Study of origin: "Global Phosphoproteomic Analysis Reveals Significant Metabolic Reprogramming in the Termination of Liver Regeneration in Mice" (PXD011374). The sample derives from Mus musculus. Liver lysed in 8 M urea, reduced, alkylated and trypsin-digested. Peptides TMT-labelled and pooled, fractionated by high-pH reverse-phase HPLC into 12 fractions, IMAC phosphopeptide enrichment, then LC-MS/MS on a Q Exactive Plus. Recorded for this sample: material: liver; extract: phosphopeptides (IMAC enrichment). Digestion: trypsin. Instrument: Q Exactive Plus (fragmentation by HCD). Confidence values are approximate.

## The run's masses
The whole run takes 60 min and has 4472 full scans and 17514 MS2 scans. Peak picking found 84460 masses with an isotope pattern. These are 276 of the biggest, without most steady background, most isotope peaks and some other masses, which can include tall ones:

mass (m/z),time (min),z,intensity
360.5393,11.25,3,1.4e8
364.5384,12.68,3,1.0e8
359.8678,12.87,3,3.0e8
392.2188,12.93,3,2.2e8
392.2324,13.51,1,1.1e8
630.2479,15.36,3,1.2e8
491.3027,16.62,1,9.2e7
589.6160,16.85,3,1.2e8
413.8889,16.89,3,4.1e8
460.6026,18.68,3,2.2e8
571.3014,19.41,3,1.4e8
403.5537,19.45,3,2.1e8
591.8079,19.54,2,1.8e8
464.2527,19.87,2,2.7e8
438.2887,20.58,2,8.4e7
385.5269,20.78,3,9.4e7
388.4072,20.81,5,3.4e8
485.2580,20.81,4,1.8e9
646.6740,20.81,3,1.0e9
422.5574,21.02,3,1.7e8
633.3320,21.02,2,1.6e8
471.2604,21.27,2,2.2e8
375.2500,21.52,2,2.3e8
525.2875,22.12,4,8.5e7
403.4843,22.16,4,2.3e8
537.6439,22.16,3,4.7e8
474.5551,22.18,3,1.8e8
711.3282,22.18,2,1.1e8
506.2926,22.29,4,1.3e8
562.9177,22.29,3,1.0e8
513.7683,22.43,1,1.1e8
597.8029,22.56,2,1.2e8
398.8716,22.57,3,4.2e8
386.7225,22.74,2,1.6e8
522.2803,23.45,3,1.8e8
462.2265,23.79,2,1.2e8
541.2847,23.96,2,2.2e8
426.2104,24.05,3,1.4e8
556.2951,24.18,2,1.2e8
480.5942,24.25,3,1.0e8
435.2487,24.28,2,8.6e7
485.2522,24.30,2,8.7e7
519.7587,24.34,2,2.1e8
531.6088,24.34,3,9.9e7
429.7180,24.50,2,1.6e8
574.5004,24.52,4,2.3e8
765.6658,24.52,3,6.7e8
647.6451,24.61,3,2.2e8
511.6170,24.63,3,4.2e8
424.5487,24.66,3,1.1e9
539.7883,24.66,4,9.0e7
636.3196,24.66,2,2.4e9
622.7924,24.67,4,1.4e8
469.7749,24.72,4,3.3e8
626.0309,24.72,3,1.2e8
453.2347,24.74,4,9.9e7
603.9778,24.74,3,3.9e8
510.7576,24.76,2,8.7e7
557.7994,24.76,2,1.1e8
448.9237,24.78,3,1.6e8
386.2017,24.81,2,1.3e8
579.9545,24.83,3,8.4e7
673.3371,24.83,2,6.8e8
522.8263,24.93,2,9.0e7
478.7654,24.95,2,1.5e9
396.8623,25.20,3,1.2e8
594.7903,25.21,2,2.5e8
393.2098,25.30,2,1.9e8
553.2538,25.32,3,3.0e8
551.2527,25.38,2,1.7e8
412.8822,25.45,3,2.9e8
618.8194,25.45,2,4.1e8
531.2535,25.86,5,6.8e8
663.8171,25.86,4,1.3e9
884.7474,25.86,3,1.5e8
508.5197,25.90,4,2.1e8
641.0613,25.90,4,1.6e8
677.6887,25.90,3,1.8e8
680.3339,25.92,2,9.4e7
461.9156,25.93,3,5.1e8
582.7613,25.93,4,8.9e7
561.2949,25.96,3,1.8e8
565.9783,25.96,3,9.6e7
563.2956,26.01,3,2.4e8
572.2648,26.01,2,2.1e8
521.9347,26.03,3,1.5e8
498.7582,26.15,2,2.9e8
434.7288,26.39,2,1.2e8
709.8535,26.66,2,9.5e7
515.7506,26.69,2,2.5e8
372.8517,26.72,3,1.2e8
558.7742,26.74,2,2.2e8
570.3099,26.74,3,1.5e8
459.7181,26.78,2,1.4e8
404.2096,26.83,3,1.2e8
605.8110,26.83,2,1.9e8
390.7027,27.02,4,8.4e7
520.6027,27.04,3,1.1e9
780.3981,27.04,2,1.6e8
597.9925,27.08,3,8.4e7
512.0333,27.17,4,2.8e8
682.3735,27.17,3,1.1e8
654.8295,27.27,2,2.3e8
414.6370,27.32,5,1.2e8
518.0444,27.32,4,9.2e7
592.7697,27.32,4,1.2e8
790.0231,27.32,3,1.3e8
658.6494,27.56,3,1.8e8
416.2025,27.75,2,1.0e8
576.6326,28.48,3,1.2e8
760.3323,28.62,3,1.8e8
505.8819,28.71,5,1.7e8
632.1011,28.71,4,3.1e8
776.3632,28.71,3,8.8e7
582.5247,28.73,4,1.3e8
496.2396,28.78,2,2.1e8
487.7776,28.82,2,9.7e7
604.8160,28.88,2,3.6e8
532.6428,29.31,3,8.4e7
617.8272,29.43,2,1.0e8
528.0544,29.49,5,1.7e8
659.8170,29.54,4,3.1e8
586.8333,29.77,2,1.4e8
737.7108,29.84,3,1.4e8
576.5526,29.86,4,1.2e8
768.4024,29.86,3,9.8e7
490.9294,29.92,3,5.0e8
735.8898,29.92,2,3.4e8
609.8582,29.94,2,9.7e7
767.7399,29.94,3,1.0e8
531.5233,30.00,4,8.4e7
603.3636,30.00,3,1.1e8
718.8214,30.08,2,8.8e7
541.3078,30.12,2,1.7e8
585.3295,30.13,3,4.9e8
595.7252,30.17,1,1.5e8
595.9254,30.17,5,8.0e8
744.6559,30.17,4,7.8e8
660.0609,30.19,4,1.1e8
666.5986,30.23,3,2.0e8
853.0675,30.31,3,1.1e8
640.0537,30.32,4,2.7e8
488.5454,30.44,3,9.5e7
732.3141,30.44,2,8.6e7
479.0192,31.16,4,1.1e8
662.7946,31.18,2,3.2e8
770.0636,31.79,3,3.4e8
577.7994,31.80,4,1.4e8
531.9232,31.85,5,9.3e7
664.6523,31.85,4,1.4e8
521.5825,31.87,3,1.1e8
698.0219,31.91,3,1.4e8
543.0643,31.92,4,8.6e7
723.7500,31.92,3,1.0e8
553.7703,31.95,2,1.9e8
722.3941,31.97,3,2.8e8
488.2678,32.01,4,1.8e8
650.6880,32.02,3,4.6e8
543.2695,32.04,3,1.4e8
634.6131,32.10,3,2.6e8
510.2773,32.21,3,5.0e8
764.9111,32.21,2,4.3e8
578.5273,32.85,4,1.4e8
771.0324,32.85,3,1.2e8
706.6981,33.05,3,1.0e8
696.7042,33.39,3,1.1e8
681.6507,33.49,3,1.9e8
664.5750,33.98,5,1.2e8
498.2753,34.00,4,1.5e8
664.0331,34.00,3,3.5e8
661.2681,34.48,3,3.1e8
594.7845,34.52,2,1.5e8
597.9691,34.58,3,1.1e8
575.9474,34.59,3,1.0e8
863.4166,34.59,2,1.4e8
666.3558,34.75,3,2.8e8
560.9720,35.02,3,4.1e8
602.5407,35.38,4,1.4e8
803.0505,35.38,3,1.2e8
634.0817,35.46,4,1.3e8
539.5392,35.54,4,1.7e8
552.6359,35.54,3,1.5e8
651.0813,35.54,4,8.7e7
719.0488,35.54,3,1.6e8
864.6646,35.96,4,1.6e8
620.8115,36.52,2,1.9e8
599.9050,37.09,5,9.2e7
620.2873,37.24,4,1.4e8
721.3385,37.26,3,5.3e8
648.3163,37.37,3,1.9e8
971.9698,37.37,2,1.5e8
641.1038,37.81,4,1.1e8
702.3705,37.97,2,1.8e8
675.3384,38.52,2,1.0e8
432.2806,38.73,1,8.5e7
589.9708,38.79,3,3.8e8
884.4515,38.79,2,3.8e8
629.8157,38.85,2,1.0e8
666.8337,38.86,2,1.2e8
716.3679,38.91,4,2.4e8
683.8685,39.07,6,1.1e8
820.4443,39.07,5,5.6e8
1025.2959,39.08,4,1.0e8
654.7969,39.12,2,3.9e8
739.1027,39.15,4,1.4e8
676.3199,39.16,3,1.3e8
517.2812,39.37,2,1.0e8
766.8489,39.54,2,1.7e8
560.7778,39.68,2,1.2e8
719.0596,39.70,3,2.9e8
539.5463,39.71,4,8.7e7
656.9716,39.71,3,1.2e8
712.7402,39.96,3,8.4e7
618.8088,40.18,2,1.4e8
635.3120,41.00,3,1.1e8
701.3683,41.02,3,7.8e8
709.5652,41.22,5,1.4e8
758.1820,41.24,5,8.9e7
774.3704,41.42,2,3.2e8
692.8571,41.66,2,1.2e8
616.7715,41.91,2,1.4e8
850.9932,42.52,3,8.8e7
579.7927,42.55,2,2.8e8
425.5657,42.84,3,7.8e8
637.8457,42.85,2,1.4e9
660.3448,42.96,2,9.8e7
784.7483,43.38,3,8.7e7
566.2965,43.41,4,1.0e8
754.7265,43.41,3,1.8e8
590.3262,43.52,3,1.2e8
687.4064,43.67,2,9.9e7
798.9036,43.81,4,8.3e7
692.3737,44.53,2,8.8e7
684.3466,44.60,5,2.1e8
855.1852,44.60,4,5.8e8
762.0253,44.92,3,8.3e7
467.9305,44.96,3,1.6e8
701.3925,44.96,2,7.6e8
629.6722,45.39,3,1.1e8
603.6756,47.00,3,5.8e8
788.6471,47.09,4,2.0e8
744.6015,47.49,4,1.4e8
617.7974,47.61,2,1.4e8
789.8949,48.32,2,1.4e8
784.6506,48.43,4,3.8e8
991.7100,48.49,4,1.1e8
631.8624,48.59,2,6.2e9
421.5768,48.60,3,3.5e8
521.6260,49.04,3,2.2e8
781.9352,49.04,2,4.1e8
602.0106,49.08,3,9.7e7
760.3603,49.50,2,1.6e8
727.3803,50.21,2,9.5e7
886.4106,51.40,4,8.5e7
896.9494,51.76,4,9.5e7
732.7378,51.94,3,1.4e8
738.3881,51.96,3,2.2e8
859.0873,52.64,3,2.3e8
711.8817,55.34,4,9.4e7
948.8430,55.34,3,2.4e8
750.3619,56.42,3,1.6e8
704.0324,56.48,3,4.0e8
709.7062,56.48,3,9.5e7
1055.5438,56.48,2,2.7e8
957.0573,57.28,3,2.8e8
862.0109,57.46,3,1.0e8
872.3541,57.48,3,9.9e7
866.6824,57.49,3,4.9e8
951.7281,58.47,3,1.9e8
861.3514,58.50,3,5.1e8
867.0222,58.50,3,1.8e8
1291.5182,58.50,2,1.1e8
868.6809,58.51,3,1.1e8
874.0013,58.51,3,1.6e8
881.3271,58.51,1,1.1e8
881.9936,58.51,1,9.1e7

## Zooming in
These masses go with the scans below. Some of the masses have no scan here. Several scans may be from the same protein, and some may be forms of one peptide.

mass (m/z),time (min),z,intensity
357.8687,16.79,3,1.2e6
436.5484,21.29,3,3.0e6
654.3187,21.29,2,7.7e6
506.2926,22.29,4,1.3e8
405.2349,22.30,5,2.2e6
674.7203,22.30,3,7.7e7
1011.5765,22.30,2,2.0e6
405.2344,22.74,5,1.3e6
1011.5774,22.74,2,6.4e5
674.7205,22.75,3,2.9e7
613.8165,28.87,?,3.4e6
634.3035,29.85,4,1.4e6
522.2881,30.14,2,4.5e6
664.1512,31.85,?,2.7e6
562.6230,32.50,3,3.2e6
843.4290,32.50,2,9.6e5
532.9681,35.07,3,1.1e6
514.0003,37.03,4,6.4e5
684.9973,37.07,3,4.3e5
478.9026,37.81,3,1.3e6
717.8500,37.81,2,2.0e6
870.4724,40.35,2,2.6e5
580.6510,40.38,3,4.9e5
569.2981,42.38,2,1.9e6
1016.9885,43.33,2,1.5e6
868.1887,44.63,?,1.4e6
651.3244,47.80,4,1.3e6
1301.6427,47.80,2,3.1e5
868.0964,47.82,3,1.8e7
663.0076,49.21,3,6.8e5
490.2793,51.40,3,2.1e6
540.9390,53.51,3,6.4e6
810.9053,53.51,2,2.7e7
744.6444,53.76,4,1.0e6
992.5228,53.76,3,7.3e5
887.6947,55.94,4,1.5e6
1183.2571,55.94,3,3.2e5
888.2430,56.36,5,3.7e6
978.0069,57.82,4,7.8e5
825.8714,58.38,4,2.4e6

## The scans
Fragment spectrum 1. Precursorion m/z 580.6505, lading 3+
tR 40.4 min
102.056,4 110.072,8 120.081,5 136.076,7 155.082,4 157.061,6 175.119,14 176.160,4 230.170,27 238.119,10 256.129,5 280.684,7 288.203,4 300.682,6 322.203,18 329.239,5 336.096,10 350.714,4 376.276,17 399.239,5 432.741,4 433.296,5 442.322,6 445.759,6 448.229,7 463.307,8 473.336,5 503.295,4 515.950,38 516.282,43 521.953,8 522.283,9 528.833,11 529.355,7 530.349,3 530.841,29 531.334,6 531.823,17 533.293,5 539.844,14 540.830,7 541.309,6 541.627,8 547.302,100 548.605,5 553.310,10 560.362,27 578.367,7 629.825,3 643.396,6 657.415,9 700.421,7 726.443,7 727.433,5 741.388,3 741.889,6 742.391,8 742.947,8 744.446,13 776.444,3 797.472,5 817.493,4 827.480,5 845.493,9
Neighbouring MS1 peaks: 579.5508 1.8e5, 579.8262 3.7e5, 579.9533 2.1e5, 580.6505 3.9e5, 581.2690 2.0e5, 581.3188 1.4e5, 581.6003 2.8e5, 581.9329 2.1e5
Matched peaks:
mz,ion
376.276,y1 +K[TMT6plex]
463.307,y2 +S
560.362,y3 +P
280.684,y3++
448.229,y6++ +PGT[Phospho]
329.239,b1 +[TMT6plex]-V
442.322,b2 +L
529.355,b3 +S
657.415,b4 +Q
744.446,b5 +S
845.493,b6 +T
643.396,y4-H3PO4
322.203,y4-H3PO4++
700.421,y5-H3PO4
350.714,y5-H3PO4++
797.472,y6-H3PO4
399.239,y6-H3PO4++
827.480,b6-H2O
817.493,a6
238.119,internal TPG-H2O
256.129,internal TPG
336.096,internal PGT[Phospho]
230.170,tag ion
Top hit: [TMT6plex]-VLSQSTPGT[Phospho]PSK[TMT6plex] (confidence 99%)

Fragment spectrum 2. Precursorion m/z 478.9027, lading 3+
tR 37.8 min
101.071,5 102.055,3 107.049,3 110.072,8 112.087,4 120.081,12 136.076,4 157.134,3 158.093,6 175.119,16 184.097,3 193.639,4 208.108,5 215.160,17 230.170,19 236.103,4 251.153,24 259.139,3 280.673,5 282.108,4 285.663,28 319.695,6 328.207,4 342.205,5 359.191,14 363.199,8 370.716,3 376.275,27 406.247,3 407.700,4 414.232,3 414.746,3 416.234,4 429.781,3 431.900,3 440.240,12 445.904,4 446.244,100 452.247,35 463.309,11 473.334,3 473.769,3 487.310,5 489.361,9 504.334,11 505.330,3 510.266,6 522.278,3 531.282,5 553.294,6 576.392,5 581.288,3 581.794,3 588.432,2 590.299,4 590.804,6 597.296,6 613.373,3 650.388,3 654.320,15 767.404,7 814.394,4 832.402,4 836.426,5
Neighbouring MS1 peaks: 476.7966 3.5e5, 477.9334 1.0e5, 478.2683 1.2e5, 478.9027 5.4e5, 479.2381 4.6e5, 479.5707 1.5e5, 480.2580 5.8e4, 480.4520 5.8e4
Matched peaks:
mz,ion
175.119,y1 +R
363.199,y3 +ST
510.266,y4 +F
597.296,y5 +S
654.320,y6 +G
767.404,y7 +L
193.639,b1++ +[TMT6plex]-R
251.153,b2++ +D
158.093,y1-NH3
259.139,y2-NH3
836.426,y8-H3PO4
285.663,b3-H3PO4++
342.205,b4-H3PO4++
370.716,b5-H3PO4++
414.232,b6-H3PO4++
531.282,b8-H3PO4++
446.244,p-H3PO4+++
112.087,immonium R-NH3
120.081,immonium F
230.170,tag ion
Top hit: [TMT6plex]-RDS[Phospho]LGSFSTR (confidence 99%)

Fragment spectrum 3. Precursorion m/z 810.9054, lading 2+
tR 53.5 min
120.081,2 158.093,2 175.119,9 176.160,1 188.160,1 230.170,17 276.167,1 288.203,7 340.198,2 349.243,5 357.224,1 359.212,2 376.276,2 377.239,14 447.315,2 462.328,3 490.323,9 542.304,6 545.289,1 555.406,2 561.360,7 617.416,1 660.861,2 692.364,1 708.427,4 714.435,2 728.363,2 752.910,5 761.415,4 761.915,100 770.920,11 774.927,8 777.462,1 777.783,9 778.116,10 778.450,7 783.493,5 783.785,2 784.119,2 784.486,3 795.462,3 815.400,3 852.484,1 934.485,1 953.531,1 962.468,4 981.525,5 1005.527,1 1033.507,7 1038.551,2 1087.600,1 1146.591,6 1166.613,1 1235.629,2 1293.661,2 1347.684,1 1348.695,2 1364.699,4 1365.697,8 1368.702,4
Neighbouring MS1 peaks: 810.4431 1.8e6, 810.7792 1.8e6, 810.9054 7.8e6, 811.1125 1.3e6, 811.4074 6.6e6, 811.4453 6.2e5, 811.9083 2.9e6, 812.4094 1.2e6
Matched peaks:
mz,ion
175.119,y1 +R
288.203,y2 +L
377.239,b1 +[TMT6plex]-F
490.323,b2 +I
561.360,b3 +A
708.427,b4 +F
795.462,b5 +S
852.484,b6 +G
981.525,b7 +E
1038.551,b8 +G
1166.613,b9 +Q
158.093,y1-NH3
357.224,y3-H3PO4
542.304,y5-H3PO4
728.363,y7-H3PO4
815.400,y8-H3PO4
962.468,y9-H3PO4
1033.507,y10-H3PO4
1146.591,y11-H3PO4
1235.629,b10-H3PO4
349.243,a1
462.328,a2
953.531,a7
761.915,p-H3PO4++
120.081,immonium F
230.170,tag ion
Top hit: [TMT6plex]-FIAFSGEGQS[Phospho]LR (confidence 99%)

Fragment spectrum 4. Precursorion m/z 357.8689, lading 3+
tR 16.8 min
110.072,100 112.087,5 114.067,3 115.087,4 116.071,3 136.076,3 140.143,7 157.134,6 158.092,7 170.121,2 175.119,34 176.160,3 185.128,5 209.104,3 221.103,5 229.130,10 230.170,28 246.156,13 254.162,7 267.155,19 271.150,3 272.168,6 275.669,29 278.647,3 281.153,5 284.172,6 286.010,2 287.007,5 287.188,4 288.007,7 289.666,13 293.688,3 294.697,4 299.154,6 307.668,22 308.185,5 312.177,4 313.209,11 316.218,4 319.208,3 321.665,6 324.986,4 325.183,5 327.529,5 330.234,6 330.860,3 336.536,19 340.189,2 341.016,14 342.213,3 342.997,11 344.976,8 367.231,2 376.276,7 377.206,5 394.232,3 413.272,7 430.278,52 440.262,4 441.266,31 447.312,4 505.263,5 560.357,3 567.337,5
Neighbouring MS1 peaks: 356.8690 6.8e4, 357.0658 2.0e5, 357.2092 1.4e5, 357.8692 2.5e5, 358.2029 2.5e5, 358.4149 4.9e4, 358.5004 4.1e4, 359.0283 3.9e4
Matched peaks:
mz,ion
175.119,y1 +R
246.156,y2 +A
430.278,y4 +AI
567.337,y5 +H
284.172,y5++
377.206,b1 +[TMT6plex]-M[Oxidation]
505.263,b2 +Q
321.665,b3++ +H
158.092,y1-NH3
229.130,y2-NH3
342.213,y3-NH3
441.266,b2-CH4SO
336.536,p-CH4SO+++
110.072,immonium H
112.087,immonium R-NH3
230.170,tag ion
Top hit: [TMT6plex]-M[Oxidation]QHAIAR (confidence 95%)

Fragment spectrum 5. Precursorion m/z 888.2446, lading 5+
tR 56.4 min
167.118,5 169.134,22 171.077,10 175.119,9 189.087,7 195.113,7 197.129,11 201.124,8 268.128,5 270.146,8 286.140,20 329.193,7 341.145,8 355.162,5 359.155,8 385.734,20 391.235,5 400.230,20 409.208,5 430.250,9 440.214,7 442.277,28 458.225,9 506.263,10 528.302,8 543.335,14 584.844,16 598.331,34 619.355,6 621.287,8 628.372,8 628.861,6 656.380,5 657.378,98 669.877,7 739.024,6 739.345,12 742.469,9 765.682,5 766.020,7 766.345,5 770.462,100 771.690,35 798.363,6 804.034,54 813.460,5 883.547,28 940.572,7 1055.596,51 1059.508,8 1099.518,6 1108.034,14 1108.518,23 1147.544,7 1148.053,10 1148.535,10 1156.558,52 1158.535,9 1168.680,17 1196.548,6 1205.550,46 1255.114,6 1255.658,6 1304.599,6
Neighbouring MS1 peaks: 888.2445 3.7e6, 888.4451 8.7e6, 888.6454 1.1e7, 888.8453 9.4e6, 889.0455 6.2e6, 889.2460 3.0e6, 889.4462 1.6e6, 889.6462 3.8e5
Matched peaks:
mz,ion
175.119,y1 +R
400.230,y3 +PQ
598.331,y5 +PT
771.690,y20+++
1205.550,y21++ +P
804.034,y21+++
430.250,b2 +[TMT6plex]-EA
543.335,b3 +L
657.378,b4 +N
770.462,b5 +I
883.547,b6 +I
940.572,b7 +G
1055.596,b8 +D
1168.680,b9 +I
1059.508,y19-H3PO4++
1108.034,y20-H3PO4++
1156.558,y21-H3PO4++
1196.548,y21-H2O++
742.469,a5
167.118,internal PP-CO
169.134,internal PV-CO
171.077,internal ST-H2O
189.087,internal ST
195.113,internal PP
197.129,internal PV
201.124,internal IS
286.140,internal IGD
391.235,internal PVPP
409.208,internal PPVD
506.263,internal PPPVD
621.287,internal PPPVDD
Top hit: [TMT6plex]-EALNIIGDISTSTVSTPVPPPVDDTWLQNTSGHS[Phospho]PTPQR (confidence 65%); alternatively [TMT6plex]-EALNIIGDISTSTVSTPVPPPVDDTWLQNTS[Phospho]GHSPTPQR (confidence 15%)
Localization is not certain.

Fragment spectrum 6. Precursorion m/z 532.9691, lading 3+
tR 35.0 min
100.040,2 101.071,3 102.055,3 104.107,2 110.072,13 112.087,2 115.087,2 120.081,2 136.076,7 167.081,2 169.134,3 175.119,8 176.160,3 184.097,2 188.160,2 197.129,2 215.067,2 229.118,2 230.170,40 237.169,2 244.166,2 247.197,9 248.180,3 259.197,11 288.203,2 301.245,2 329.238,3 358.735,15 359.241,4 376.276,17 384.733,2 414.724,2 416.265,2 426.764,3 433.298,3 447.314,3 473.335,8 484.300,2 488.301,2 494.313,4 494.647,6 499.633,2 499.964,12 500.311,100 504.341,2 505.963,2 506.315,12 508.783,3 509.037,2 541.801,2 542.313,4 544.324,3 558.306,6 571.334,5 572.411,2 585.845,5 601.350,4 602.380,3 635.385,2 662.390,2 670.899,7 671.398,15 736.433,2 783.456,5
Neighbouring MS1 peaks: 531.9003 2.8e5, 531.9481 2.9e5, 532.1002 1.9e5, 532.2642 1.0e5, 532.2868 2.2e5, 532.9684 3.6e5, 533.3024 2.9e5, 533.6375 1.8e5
Matched peaks:
mz,ion
376.276,y1 +K[TMT6plex]
358.735,y4++ +PSR
329.238,b1 +[TMT6plex]-V
416.265,b2 +S
544.324,b4 +GA
601.350,b5 +G
602.380,y3-NH3
585.845,y10-H3PO4++
783.456,b7-H3PO4
301.245,a1
500.311,p-H3PO4+++
112.087,immonium R-NH3
230.170,tag ion
Top hit: [TMT6plex]-VSGAGLS[Phospho]PSRK[TMT6plex] (confidence 95%)

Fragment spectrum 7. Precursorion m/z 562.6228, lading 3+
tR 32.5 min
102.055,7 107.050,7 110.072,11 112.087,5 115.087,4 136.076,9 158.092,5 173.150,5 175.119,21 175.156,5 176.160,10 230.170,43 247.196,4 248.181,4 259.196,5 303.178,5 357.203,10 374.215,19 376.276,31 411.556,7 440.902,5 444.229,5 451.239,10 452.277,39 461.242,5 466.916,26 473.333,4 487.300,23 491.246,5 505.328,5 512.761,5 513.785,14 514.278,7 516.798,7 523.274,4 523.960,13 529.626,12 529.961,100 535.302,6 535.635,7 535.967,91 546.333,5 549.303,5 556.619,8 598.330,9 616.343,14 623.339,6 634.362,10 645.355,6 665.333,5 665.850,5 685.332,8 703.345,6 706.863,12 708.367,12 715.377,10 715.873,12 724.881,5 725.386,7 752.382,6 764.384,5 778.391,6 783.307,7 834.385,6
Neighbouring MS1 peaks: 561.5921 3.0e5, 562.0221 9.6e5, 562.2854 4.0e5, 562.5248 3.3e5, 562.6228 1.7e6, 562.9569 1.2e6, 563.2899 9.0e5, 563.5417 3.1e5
Matched peaks:
mz,ion
376.276,y1 +K[TMT6plex]
634.362,y3 +EE
452.277,y5++ +LR
516.798,y6++ +E
645.355,y8++ +QE
783.307,b4
685.332,b4-H3PO4
529.961,p-H3PO4+++
556.619,p-H2O+++
102.055,immonium E
112.087,immonium R-NH3
230.170,tag ion
Top hit: [TMT6plex]-S[Phospho]QEELREEK[TMT6plex] (confidence 99%)

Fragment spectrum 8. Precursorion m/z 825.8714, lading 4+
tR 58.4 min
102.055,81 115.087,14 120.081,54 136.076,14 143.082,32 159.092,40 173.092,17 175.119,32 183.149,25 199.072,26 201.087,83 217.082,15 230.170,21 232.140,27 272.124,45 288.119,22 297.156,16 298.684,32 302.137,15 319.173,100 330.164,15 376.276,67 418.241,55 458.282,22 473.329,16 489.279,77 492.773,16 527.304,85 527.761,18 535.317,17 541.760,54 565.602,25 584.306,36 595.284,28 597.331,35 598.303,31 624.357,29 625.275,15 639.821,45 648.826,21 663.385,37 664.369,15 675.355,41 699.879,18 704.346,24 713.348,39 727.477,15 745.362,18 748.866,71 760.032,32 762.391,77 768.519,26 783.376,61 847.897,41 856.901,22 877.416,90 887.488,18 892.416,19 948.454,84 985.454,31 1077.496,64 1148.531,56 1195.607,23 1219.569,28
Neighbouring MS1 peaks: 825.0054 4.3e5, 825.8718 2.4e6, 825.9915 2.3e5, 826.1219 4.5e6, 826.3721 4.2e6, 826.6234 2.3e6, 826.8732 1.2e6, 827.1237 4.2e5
Matched peaks:
mz,ion
175.119,y1 +R
232.140,y2 +G
319.173,y3 +S
418.241,y4 +V
489.279,y5 +A
675.355,y6 +W
762.391,y7 +S
877.416,y8 +D
948.454,y9 +A
1077.496,y10 +E
1148.531,y11 +A
1219.569,y12 +A
458.282,b2 +[TMT6plex]-LD
625.275,b3 +S[Phospho]
745.362,y7-NH3
527.304,b3-H3PO4
624.357,b4-H3PO4
985.454,b7-H3PO4
1195.607,b9-H3PO4
115.087,internal AA-CO
143.082,internal AA
173.092,internal EA-CO
199.072,internal SE-H2O
201.087,internal EA
217.082,internal SE
272.124,internal EAA
288.119,internal EAS
302.137,internal TEA
102.055,immonium E
159.092,immonium W
230.170,tag ion
Top hit: [TMT6plex]-LDS[Phospho]PPPS[Phospho]PITEASEAAEAAEADSWAVSGR (confidence 99%)

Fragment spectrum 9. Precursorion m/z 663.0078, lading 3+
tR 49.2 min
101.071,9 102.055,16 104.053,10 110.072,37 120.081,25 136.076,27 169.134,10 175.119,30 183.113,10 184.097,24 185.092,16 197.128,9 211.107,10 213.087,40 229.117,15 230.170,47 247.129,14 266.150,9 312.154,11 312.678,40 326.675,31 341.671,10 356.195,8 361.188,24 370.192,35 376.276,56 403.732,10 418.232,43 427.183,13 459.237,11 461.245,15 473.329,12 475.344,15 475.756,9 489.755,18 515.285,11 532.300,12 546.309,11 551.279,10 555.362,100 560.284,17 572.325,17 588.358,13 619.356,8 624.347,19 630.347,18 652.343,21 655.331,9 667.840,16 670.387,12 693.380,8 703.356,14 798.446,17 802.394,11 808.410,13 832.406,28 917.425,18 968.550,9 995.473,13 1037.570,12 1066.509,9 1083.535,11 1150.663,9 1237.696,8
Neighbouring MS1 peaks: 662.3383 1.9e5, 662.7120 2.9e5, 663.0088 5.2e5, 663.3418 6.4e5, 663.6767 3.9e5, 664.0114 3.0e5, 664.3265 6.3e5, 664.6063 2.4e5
Matched peaks:
mz,ion
175.119,y1 +R
555.362,y5
670.387,y6 +D
798.446,y7 +Q
968.550,y9 +GL
418.232,b2 +[TMT6plex]-GM
515.285,b3 +P
652.343,b4 +H
326.675,b4++
370.192,b5++ +S
1037.570,y10-H3PO4
1150.663,y11-H3PO4
1237.696,y12-H3PO4
361.188,b5-H2O++
461.245,b7-H3PO4++
489.755,b8-H3PO4++
667.840,b11-H3PO4++
624.347,a4
630.347,p-H3PO4+++
169.134,internal PV-CO
185.092,internal DP-CO
197.128,internal PV
213.087,internal DP
312.154,internal DPV
101.071,immonium Q
104.053,immonium M
110.072,immonium H
230.170,tag ion
Top hit: [TMT6plex]-GMPHSLS[Phospho]GLQDPVIAR (confidence 95%)

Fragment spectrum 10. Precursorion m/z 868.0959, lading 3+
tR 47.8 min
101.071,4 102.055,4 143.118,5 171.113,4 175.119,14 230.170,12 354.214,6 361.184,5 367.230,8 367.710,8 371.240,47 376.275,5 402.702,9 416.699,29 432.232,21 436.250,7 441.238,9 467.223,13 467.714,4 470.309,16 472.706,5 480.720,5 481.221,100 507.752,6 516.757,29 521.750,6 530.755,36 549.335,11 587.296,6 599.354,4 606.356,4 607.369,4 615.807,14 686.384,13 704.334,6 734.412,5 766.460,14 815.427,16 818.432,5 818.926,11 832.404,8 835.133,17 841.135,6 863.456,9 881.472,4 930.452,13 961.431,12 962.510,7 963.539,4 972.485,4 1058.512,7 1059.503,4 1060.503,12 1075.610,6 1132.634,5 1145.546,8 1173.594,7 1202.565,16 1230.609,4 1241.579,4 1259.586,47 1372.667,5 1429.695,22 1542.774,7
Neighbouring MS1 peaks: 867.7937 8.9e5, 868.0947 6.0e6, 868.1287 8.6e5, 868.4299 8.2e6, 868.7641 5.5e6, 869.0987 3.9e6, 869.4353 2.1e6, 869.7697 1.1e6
Matched peaks:
mz,ion
175.119,y1 +R
371.240,y3 +PV
470.309,y4 +V
599.354,y5 +E
686.384,y6 +S
815.427,y7 +E
930.452,y8 +D
1058.512,y9 +Q
1145.546,y10 +S
1202.565,y11 +G
1259.586,y12 +G
1372.667,y13 +I
1429.695,y14 +G
1542.774,y15 +I
367.230,b1 +[TMT6plex]-H
704.334,b4 +S[Phospho]LG
416.699,b5++ +Q
961.431,b6 +E
481.221,b6++
1060.503,b7 +V
530.755,b7++
1173.594,b8 +I
587.296,b8++
1230.609,b9 +G
615.807,b9++
354.214,y3-NH3
1241.579,y12-H2O
436.250,b2-H3PO4
549.335,b3-H3PO4
606.356,b4-H3PO4
734.412,b5-H3PO4
367.710,b5-H3PO4++
863.456,b6-H3PO4
432.232,b6-H3PO4++
472.706,b6-NH3++
521.750,b7-H2O++
1075.610,b8-H3PO4
1132.634,b9-H3PO4
143.118,internal LG-CO
171.113,internal LG
101.071,immonium Q
102.055,immonium E
230.170,tag ion
Top hit: [TMT6plex]-HS[Phospho]LGQEVIGIGGSQDESEVPVR (confidence 99%)

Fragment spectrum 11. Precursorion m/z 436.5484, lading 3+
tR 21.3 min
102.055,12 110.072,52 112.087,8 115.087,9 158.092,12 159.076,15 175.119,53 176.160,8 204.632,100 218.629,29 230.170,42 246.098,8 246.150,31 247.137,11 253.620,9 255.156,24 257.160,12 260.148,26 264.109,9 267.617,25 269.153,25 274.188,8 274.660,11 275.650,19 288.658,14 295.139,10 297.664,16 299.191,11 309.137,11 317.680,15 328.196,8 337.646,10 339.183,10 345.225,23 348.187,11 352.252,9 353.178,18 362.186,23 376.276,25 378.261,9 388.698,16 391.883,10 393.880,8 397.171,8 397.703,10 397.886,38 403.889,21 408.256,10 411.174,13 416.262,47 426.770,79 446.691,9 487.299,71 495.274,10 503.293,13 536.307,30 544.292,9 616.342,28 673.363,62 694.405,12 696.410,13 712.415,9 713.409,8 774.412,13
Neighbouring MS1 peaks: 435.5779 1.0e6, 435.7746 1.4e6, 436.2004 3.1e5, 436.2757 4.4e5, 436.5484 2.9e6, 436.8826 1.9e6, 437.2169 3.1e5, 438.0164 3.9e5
Matched peaks:
mz,ion
175.119,y1 +R
274.188,y2 +V
345.225,y3 +A
416.262,y4 +A
487.299,y5 +A
616.342,y6 +E
673.363,y7 +G
774.412,y8 +T
397.171,b1 +[TMT6plex]-S[Phospho]
267.617,b2++ +H
411.174,b5++ +TGE
446.691,b6++ +A
158.092,y1-NH3
257.160,y2-NH3
328.196,y3-NH3
218.629,b2-H3PO4++
269.153,b3-H3PO4++
309.137,b3-H2O++
297.664,b4-H3PO4++
337.646,b4-H2O++
362.186,b5-H3PO4++
397.703,b6-H3PO4++
403.889,p-H3PO4+++
159.076,internal TG
102.055,immonium E
110.072,immonium H
112.087,immonium R-NH3
230.170,tag ion
Top hit: [TMT6plex]-S[Phospho]HTGEAAAVR (confidence 99%)

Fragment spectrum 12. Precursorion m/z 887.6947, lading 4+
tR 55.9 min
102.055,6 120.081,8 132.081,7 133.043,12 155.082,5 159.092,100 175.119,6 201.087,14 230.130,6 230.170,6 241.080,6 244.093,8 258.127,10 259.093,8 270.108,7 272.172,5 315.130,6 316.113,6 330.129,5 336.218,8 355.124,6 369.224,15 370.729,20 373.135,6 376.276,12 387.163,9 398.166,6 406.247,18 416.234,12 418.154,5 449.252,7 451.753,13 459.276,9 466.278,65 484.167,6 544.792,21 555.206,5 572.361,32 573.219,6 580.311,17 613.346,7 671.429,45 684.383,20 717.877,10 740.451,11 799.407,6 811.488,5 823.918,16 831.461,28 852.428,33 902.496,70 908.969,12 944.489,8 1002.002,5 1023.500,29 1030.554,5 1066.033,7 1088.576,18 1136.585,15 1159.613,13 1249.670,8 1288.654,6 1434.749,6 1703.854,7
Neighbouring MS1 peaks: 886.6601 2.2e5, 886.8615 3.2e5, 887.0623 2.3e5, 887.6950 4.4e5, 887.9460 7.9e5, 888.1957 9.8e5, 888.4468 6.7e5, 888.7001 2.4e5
Matched peaks:
mz,ion
175.119,y1 +R
272.172,y2 +P
369.224,y3 +P
466.278,y4 +P
613.346,y5 +F
684.383,y6 +A
799.407,y7 +D
1023.500,y9 +HS
1136.585,y10 +L
1249.670,y11 +L
1434.749,y13 +GQ
717.877,y13++
823.918,y15++ +PD
1703.854,y16 +G
852.428,y16++
908.969,y17++ +L
944.489,y18++ +A
1002.002,y19++ +D
1066.033,y21++ +GA
459.276,b3 +[TMT6plex]-GAT
572.361,b4 +L
671.429,b5 +V
831.461,b6 +C[Carbamidomethyl]
902.496,b7 +A
1088.576,b8 +W
1159.613,b9 +A
1288.654,b10 +E
449.252,y4-NH3
155.082,internal GP
201.087,internal AE
241.080,internal EE-H2O
244.093,internal GAD
259.093,internal EE
270.108,internal GPD
315.130,internal GADA
316.113,internal EEG
330.129,internal AEE
373.135,internal EGAD
398.166,internal PDGQ
418.154,internal C[Carbamidomethyl]AW
102.055,immonium E
120.081,immonium F
133.043,immonium C(cam)
159.092,immonium W
230.170,tag ion
Top hit: [TMT6plex]-GATLVC[Carbamidomethyl]AWAEEGADALGPDGQLLHSDAFPPPR (confidence 99%)

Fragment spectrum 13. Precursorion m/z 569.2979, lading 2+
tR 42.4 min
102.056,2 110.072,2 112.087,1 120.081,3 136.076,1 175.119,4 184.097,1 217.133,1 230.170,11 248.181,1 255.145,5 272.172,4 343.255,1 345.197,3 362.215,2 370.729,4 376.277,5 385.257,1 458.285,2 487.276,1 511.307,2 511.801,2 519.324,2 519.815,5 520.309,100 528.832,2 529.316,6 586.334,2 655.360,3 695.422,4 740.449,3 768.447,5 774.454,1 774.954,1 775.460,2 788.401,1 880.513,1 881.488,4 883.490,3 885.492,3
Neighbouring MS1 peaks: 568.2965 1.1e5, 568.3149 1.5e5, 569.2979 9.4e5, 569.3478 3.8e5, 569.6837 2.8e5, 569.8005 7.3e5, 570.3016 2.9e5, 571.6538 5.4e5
Matched peaks:
mz,ion
175.119,y1 +R
272.172,y2 +P
385.257,y3 +L
345.197,b1 +[TMT6plex]-D
458.285,b2 +I
586.334,b3 +Q
255.145,y2-NH3
695.422,y6-H3PO4
655.360,b4-H3PO4
768.447,b5-H3PO4
520.309,p-H3PO4++
112.087,immonium R-NH3
230.170,tag ion
Top hit: [TMT6plex]-DIQS[Phospho]LPR (confidence 99%)

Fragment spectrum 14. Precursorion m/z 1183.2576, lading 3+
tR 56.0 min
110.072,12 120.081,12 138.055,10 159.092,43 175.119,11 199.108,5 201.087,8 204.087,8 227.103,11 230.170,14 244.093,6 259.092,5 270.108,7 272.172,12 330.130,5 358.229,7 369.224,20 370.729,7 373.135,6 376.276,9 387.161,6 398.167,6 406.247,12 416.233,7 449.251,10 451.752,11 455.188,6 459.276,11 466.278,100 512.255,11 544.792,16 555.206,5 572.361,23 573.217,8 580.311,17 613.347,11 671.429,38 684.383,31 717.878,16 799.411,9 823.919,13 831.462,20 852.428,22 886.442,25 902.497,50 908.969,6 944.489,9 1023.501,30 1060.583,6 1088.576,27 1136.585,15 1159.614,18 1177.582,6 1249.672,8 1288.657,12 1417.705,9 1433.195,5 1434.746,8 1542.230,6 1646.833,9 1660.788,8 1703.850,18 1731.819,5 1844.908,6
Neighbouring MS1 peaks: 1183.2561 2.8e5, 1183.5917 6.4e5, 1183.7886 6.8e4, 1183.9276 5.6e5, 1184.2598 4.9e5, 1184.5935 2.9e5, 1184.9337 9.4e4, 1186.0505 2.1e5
Same neutral mass as scan 12, in a different charge state and at about the same time. The peaks in common include that scan's y11, y13, y13++, y15++, y16, y16++, y17++ and y18++.
Matched peaks:
mz,ion
175.119,y1 +R
272.172,y2 +P
369.224,y3 +P
466.278,y4 +P
613.347,y5 +F
684.383,y6 +A
799.411,y7 +D
886.442,y8 +S
1023.501,y9 +H
512.255,y9++
1136.585,y10 +L
1249.672,y11 +L
1434.746,y13 +GQ
717.878,y13++
1646.833,y15 +PD
823.919,y15++
1703.850,y16 +G
852.428,y16++
908.969,y17++ +L
944.489,y18++ +A
358.229,b2 +[TMT6plex]-GA
459.276,b3 +T
572.361,b4 +L
671.429,b5 +V
831.462,b6 +C[Carbamidomethyl]
902.497,b7 +A
1088.576,b8 +W
1159.614,b9 +A
1288.657,b10 +E
1417.705,b11 +E
1660.788,b14 +GAD
1731.819,b15 +A
1844.908,b16 +L
449.251,y4-NH3
1060.583,a8
1177.582,p-NH3+++
201.087,internal AE
244.093,internal GAD
259.092,internal EE
270.108,internal GPD
330.130,internal AEE
373.135,internal EGAD
398.167,internal PDGQ
110.072,immonium H
120.081,immonium F
159.092,immonium W
230.170,tag ion
Top hit: [TMT6plex]-GATLVC[Carbamidomethyl]AWAEEGADALGPDGQLLHSDAFPPPR (confidence 99%)

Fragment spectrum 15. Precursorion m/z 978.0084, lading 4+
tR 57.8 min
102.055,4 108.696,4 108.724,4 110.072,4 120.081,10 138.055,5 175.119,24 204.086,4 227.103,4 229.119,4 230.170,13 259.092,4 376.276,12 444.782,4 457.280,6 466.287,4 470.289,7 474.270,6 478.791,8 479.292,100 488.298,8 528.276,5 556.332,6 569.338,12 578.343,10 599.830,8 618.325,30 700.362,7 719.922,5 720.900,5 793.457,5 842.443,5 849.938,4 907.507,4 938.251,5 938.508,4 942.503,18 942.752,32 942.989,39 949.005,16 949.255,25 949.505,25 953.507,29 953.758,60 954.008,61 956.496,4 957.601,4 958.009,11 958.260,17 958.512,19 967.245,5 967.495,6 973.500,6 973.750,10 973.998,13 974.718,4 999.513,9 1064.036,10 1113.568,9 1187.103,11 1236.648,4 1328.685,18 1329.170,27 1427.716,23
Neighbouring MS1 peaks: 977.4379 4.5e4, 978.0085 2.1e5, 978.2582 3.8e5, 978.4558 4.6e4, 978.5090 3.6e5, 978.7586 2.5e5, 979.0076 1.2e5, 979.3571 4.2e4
Matched peaks:
mz,ion
175.119,y1 +R
474.270,y4 +AVE
700.362,y6 +PE
599.830,y11++
720.900,y13++ +LE
849.938,y15++ +EE
999.513,y18++ +LGE
1064.036,y19++ +E
1113.568,y20++ +V
1187.103,y21++ +F
1236.648,y22++ +V
1328.685,y24++ +PS
1427.716,y26++ +PT
444.782,b4++
528.276,b5++ +S[Phospho]
842.443,b11++
956.496,b13++ +VE
479.292,b5-H3PO4++
578.343,b7-H3PO4++
618.325,b7-H2O++
719.922,b10-H3PO4++
793.457,b11-H3PO4++
907.507,b13-H3PO4++
953.507,p-H3PO4++++
973.500,p-H2O++++
973.750,p-NH3++++
227.103,internal PE
229.119,internal VE
259.092,internal EE
102.055,immonium E
120.081,immonium F
230.170,tag ion
953.758,p-H3PO4++++ isotope
954.008,p-H3PO4++++ 2nd isotope
973.998,p-NH3++++ isotope
Top hit: [TMT6plex]-AEK[TMT6plex]TS[Phospho]PTPSVFVELGEEELEAVTARPEAVER (confidence 80%); alternatively [TMT6plex]-AEK[TMT6plex]TSPT[Phospho]PSVFVELGEEELEAVTARPEAVER (confidence 10%)
Localization is not certain.

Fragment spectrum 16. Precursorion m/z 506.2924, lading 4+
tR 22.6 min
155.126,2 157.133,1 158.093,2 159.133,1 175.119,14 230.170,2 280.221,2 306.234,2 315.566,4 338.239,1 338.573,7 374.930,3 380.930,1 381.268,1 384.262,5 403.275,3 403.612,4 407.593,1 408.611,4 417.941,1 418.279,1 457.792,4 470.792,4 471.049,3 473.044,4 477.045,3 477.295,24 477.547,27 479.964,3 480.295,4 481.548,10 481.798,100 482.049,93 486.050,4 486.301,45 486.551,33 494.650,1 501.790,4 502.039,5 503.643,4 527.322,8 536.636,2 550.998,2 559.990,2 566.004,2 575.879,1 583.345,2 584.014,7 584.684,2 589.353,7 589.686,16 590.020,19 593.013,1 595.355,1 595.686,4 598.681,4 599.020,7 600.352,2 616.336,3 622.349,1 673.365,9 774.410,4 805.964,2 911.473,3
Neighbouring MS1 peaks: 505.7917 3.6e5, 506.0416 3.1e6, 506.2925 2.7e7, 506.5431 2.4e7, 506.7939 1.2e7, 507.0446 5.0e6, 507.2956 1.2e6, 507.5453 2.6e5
Relative to scan 11, this peptide measures about 714.52 Da heavier. The peaks in common include that scan's y1, y6, y7 and y8.
Matched peaks:
mz,ion
175.119,y1 +R
616.336,y6
673.365,y7 +G
774.410,y8 +T
911.473,y9 +H
315.566,b2+++ +[TMT6plex]-K[TMT6plex]K[TMT6plex]
559.990,b9+++
158.093,y1-NH3
575.879,b4-H3PO4++
481.798,p-H3PO4++++
501.790,p-H2O++++
502.039,p-NH3++++
230.170,tag ion
482.049,p-H3PO4++++ isotope
Top hit: [TMT6plex]-K[TMT6plex]K[TMT6plex]S[Phospho]HTGEAAAVR (confidence 99%)

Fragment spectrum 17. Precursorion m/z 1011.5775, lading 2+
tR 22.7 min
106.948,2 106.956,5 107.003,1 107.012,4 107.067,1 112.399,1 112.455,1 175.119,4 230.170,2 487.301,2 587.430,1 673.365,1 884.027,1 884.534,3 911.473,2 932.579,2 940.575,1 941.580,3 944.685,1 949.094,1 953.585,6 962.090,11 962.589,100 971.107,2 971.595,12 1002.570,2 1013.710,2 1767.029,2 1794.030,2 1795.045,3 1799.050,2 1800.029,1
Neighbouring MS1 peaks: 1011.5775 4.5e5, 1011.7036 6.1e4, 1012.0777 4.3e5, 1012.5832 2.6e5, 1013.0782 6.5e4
The same neutral mass as scan 16, at another charge and at about the same time. Recurring here: that scan's y1, y7 and y9.
Matched peaks:
mz,ion
175.119,y1 +R
487.301,y5
673.365,y7 +GE
911.473,y9 +HT
587.430,b1 +[TMT6plex]-K[TMT6plex]
944.685,b2 +K[TMT6plex]
1013.710,b3-H3PO4
962.589,p-H3PO4++
1002.570,p-H2O++
230.170,tag ion
Top hit: [TMT6plex]-K[TMT6plex]K[TMT6plex]S[Phospho]HTGEAAAVR (confidence 99%)

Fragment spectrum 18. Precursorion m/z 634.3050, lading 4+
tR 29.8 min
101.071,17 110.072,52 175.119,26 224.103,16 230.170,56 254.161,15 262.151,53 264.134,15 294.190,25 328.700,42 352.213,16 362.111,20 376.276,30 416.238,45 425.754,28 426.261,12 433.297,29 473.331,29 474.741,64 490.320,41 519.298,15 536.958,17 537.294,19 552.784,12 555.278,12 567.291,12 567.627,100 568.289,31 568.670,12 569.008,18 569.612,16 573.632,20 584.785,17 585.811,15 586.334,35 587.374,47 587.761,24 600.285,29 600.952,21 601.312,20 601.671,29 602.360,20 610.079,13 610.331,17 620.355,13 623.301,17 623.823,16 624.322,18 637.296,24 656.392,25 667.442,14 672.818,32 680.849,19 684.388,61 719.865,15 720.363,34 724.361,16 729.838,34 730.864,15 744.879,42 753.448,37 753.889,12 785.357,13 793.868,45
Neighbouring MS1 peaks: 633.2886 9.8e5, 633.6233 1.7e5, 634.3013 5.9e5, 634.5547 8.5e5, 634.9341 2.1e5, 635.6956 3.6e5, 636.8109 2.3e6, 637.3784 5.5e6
Matched peaks:
mz,ion
376.276,y1 +K[TMT6plex]
433.297,y2 +G
490.320,y3 +G
587.374,y4 +P
294.190,y4++
474.741,y7++ +PPS[Phospho]
680.849,y11++
416.238,b2 +[TMT6plex]-AD
587.761,b8++
637.296,b9++ +V
672.818,b10++ +A
729.838,b11++ +N
793.868,b12++ +Q
656.392,y5-H3PO4
328.700,y5-H3PO4++
753.448,y6-H3PO4
425.754,y7-H3PO4++
623.823,b10-H3PO4++
744.879,b12-H3PO4++
785.357,b12-NH3++
362.111,internal PPS[Phospho]
101.071,immonium Q
110.072,immonium H
230.170,tag ion
624.322,b10-H3PO4++ isotope
Top hit: [TMT6plex]-ADHRSS[Phospho]PNVANQPPS[Phospho]PGGK[TMT6plex] (confidence 85%); alternatively [TMT6plex]-ADHRS[Phospho]SPNVANQPPS[Phospho]PGGK[TMT6plex] (confidence 10%)
Localization is not certain.

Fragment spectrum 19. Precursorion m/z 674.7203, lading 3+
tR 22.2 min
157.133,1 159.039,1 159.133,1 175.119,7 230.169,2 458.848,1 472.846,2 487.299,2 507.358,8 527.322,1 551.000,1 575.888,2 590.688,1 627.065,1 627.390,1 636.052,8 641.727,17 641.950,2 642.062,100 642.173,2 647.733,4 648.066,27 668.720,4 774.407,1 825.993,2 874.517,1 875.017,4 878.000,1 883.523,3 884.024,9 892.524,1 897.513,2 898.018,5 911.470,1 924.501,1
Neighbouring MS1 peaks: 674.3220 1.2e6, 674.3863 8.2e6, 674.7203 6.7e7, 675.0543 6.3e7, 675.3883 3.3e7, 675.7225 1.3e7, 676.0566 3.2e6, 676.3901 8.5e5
The same neutral mass as scan 17, at another charge and at about the same time. Recurring here: scan 17's y1, y5 and y9.
Matched peaks:
mz,ion
175.119,y1 +R
487.299,y5
774.407,y8 +TGE
911.470,y9 +H
472.846,b2++ +[TMT6plex]-K[TMT6plex]K[TMT6plex]
507.358,b3-H3PO4++
575.888,b4-H3PO4++
825.993,b10-H3PO4++
642.062,p-H3PO4+++
668.720,p-H2O+++
230.169,tag ion
Top hit: [TMT6plex]-K[TMT6plex]K[TMT6plex]S[Phospho]HTGEAAAVR (confidence 99%)

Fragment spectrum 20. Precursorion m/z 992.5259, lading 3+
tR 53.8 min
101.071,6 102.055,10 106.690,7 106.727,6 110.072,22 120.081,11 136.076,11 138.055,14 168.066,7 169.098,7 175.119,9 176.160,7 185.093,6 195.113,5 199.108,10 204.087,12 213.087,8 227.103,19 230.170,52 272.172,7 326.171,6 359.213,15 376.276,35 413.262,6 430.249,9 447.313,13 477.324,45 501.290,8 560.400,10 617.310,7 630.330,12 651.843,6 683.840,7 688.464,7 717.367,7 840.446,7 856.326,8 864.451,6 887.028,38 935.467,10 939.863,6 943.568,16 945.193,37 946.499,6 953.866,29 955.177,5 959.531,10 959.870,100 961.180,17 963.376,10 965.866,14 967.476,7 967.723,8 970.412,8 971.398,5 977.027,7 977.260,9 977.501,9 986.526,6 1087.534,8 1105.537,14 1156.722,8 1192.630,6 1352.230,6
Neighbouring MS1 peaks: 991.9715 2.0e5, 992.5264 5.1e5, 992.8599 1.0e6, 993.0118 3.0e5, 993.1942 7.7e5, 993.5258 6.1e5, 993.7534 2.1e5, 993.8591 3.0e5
Matched peaks:
mz,ion
376.276,y1 +K[TMT6plex]
477.324,y2 +T
1156.722,y9
887.028,y14++
359.213,b1 +[TMT6plex]-E
430.249,b2 +A
501.290,b3 +A
630.330,b4 +E
717.367,b5 +S
935.467,b7 +FA
943.568,y7-NH3
1105.537,b9-H3PO4
959.870,p-H3PO4+++
986.526,p-H2O+++
102.055,immonium E
120.081,immonium F
136.076,immonium Y
230.170,tag ion
Top hit: [TMT6plex]-EAAESFATS[Phospho]PLSYRPVAIALDTK[TMT6plex] (confidence 85%); alternatively [TMT6plex]-EAAESFAT[Phospho]SPLSYRPVAIALDTK[TMT6plex] (confidence 10%)
Localization is not certain.

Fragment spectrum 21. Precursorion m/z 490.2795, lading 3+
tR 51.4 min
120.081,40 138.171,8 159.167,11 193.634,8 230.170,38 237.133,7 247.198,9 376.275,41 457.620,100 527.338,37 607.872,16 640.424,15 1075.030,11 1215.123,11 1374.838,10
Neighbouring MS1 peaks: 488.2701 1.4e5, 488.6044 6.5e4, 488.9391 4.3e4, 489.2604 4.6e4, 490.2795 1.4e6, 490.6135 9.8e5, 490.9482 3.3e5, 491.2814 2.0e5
Matched peaks: none
Top hit: no confident match

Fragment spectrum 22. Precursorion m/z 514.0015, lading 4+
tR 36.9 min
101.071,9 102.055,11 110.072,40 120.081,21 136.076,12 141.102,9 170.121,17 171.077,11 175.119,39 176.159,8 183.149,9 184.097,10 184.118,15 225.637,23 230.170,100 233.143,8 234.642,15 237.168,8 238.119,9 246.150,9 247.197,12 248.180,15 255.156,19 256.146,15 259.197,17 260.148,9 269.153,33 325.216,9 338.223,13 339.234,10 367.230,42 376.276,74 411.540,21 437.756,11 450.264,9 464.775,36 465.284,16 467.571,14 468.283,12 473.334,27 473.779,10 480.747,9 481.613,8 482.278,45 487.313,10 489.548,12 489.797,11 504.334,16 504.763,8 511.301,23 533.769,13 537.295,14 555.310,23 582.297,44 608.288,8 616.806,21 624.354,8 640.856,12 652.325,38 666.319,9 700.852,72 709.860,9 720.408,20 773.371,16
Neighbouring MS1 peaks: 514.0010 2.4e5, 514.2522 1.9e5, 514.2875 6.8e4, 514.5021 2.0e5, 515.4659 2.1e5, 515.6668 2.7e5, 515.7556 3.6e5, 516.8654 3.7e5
Matched peaks:
mz,ion
175.119,y1 +R
773.371,y5
533.769,y7++ +HR
582.297,y8++ +P
367.230,b1 +[TMT6plex]-H
184.118,b1++
234.642,b2++ +T
555.310,b3 +S
616.806,y9-H3PO4++
652.325,y10-H3PO4++
700.852,y11-H3PO4++
450.264,b2-H2O
225.637,b2-H2O++
537.295,b3-H2O
269.153,b3-H2O++
339.234,a1
102.055,immonium E
110.072,immonium H
230.170,tag ion
Top hit: [TMT6plex]-HTSPAS[Phospho]PHRPWWER (confidence 98%)

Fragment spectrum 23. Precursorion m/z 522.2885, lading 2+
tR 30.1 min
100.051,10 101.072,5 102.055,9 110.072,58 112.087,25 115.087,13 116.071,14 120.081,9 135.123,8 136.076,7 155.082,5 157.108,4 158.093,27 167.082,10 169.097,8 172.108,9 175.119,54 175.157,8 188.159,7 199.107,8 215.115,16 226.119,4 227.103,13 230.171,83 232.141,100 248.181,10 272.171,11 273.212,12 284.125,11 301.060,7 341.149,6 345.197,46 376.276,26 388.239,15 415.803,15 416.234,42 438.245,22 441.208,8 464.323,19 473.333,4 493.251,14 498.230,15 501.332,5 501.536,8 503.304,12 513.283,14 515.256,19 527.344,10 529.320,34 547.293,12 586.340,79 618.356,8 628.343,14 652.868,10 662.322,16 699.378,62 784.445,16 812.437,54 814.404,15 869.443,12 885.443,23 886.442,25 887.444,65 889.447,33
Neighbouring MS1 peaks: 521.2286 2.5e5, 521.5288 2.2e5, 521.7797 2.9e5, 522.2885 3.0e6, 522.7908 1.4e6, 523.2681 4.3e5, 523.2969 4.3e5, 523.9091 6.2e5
Matched peaks:
mz,ion
175.119,y1 +R
232.141,y2 +G
515.256,y5 +GPE
628.343,y6 +L
699.378,y7 +A
345.197,b1 +[TMT6plex]-D
416.234,b2 +A
529.320,b3 +L
586.340,b4 +G
812.437,b6 +PE
157.108,y1-H2O
158.093,y1-NH3
215.115,y2-NH3
441.208,y4-NH3
498.230,y5-NH3
388.239,a2
784.445,a6
513.283,p-H2O++
155.082,internal GP
199.107,internal PE-CO
227.103,internal PE
284.125,internal GPE
341.149,internal GPEG
102.055,immonium E
112.087,immonium R-NH3
230.171,tag ion
Top hit: [TMT6plex]-DALGPEGR (confidence 80%)

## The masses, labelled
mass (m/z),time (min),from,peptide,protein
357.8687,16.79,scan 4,[TMT6plex]-M[Oxidation]QHAIAR,Pklr
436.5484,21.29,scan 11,[TMT6plex]-S[Phospho]HTGEAAAVR,Bcl2l13
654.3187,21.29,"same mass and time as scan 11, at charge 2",[TMT6plex]-S[Phospho]HTGEAAAVR,Bcl2l13
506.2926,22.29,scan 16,[TMT6plex]-K[TMT6plex]K[TMT6plex]S[Phospho]HTGEAAAVR,Bcl2l13
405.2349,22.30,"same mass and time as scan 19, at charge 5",[TMT6plex]-K[TMT6plex]K[TMT6plex]S[Phospho]HTGEAAAVR,Bcl2l13
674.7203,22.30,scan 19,[TMT6plex]-K[TMT6plex]K[TMT6plex]S[Phospho]HTGEAAAVR,Bcl2l13
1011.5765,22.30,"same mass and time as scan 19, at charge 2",[TMT6plex]-K[TMT6plex]K[TMT6plex]S[Phospho]HTGEAAAVR,Bcl2l13
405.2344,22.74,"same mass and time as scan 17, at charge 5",[TMT6plex]-K[TMT6plex]K[TMT6plex]S[Phospho]HTGEAAAVR,Bcl2l13
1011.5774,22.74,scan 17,[TMT6plex]-K[TMT6plex]K[TMT6plex]S[Phospho]HTGEAAAVR,Bcl2l13
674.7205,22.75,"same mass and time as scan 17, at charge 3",[TMT6plex]-K[TMT6plex]K[TMT6plex]S[Phospho]HTGEAAAVR,Bcl2l13
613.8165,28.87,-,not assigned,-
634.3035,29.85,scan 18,[TMT6plex]-ADHRSS[Phospho]PNVANQPPS[Phospho]PGGK[TMT6plex] (site uncertain),Afdn
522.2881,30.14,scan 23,[TMT6plex]-DALGPEGR (uncertain),"Pklr, if the peptide is right"
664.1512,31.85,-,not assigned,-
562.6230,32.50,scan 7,[TMT6plex]-S[Phospho]QEELREEK[TMT6plex],Afdn
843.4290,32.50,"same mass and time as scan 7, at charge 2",[TMT6plex]-S[Phospho]QEELREEK[TMT6plex],Afdn
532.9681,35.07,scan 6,[TMT6plex]-VSGAGLS[Phospho]PSRK[TMT6plex],Tnks1bp1
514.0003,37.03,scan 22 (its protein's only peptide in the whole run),[TMT6plex]-HTSPAS[Phospho]PHRPWWER,Nek3 (rests on one peptide)
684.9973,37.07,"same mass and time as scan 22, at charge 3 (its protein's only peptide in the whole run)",[TMT6plex]-HTSPAS[Phospho]PHRPWWER,Nek3 (rests on one peptide)
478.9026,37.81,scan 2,[TMT6plex]-RDS[Phospho]LGSFSTR,Tnks1bp1
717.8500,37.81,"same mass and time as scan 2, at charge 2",[TMT6plex]-RDS[Phospho]LGSFSTR,Tnks1bp1
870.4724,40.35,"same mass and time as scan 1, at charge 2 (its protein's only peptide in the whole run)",[TMT6plex]-VLSQSTPGT[Phospho]PSK[TMT6plex],Lin54 (rests on one peptide)
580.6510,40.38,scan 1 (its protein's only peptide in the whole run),[TMT6plex]-VLSQSTPGT[Phospho]PSK[TMT6plex],Lin54 (rests on one peptide)
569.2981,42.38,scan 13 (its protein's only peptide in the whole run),[TMT6plex]-DIQS[Phospho]LPR,Ehd3 (or a close relative) (rests on one peptide)
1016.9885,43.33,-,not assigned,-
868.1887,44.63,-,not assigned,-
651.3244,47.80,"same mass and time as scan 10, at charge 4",[TMT6plex]-HS[Phospho]LGQEVIGIGGSQDESEVPVR,Tnks1bp1
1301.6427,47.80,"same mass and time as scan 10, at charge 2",[TMT6plex]-HS[Phospho]LGQEVIGIGGSQDESEVPVR,Tnks1bp1
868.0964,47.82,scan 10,[TMT6plex]-HS[Phospho]LGQEVIGIGGSQDESEVPVR,Tnks1bp1
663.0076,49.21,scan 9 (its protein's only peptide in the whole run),[TMT6plex]-GMPHSLS[Phospho]GLQDPVIAR,Kidins220 (rests on one peptide)
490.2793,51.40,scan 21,not assigned,-
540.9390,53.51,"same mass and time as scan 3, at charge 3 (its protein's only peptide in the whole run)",[TMT6plex]-FIAFSGEGQS[Phospho]LR,Ufd1 (rests on one peptide)
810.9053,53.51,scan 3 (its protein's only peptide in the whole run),[TMT6plex]-FIAFSGEGQS[Phospho]LR,Ufd1 (rests on one peptide)
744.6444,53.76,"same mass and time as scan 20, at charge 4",[TMT6plex]-EAAESFATS[Phospho]PLSYRPVAIALDTK[TMT6plex] (site uncertain),Pklr
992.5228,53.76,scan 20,[TMT6plex]-EAAESFATS[Phospho]PLSYRPVAIALDTK[TMT6plex] (site uncertain),Pklr
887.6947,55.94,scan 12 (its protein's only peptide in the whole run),[TMT6plex]-GATLVC[Carbamidomethyl]AWAEEGADALGPDGQLLHSDAFPPPR,Khk (rests on one peptide)
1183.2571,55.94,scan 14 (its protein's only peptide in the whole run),[TMT6plex]-GATLVC[Carbamidomethyl]AWAEEGADALGPDGQLLHSDAFPPPR,Khk (rests on one peptide)
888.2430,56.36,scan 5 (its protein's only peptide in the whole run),[TMT6plex]-EALNIIGDISTSTVSTPVPPPVDDTWLQNTSGHS[Phospho]PTPQR (site uncertain),Dnm2 (rests on one peptide)
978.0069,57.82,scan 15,[TMT6plex]-AEK[TMT6plex]TS[Phospho]PTPSVFVELGEEELEAVTARPEAVER (site uncertain),Bcl2l13
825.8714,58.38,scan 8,[TMT6plex]-LDS[Phospho]PPPS[Phospho]PITEASEAAEAAEADSWAVSGR,Tnks1bp1

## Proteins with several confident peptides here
- Scans 2, 6, 8 and 10: 4 peptides of 182 kDa tankyrase-1-binding protein (Tnks1bp1, P58871). These scans cover residues 494-522, 795-816, 864-873 and 1125-1135 of its 1720 residues.
- Scans 4 and 20: 2 peptides of Pyruvate kinase PKLR (Pklr, P53657). These scans cover residues 136-158 and 420-426 of its 574 residues. Scan 23 may belong here too.
- Scans 7 and 18: 2 peptides of Afadin (Afdn, Q9QZQ1). These scans cover residues 1168-1186 and 1275-1283 of its 1820 residues.
- Scans 11, 15, 16, 17 and 19: 3 peptides of Bcl-2-like protein 13 (Bcl2l13, P59017). These scans cover residues 339-369 and 385-396 of its 434 residues.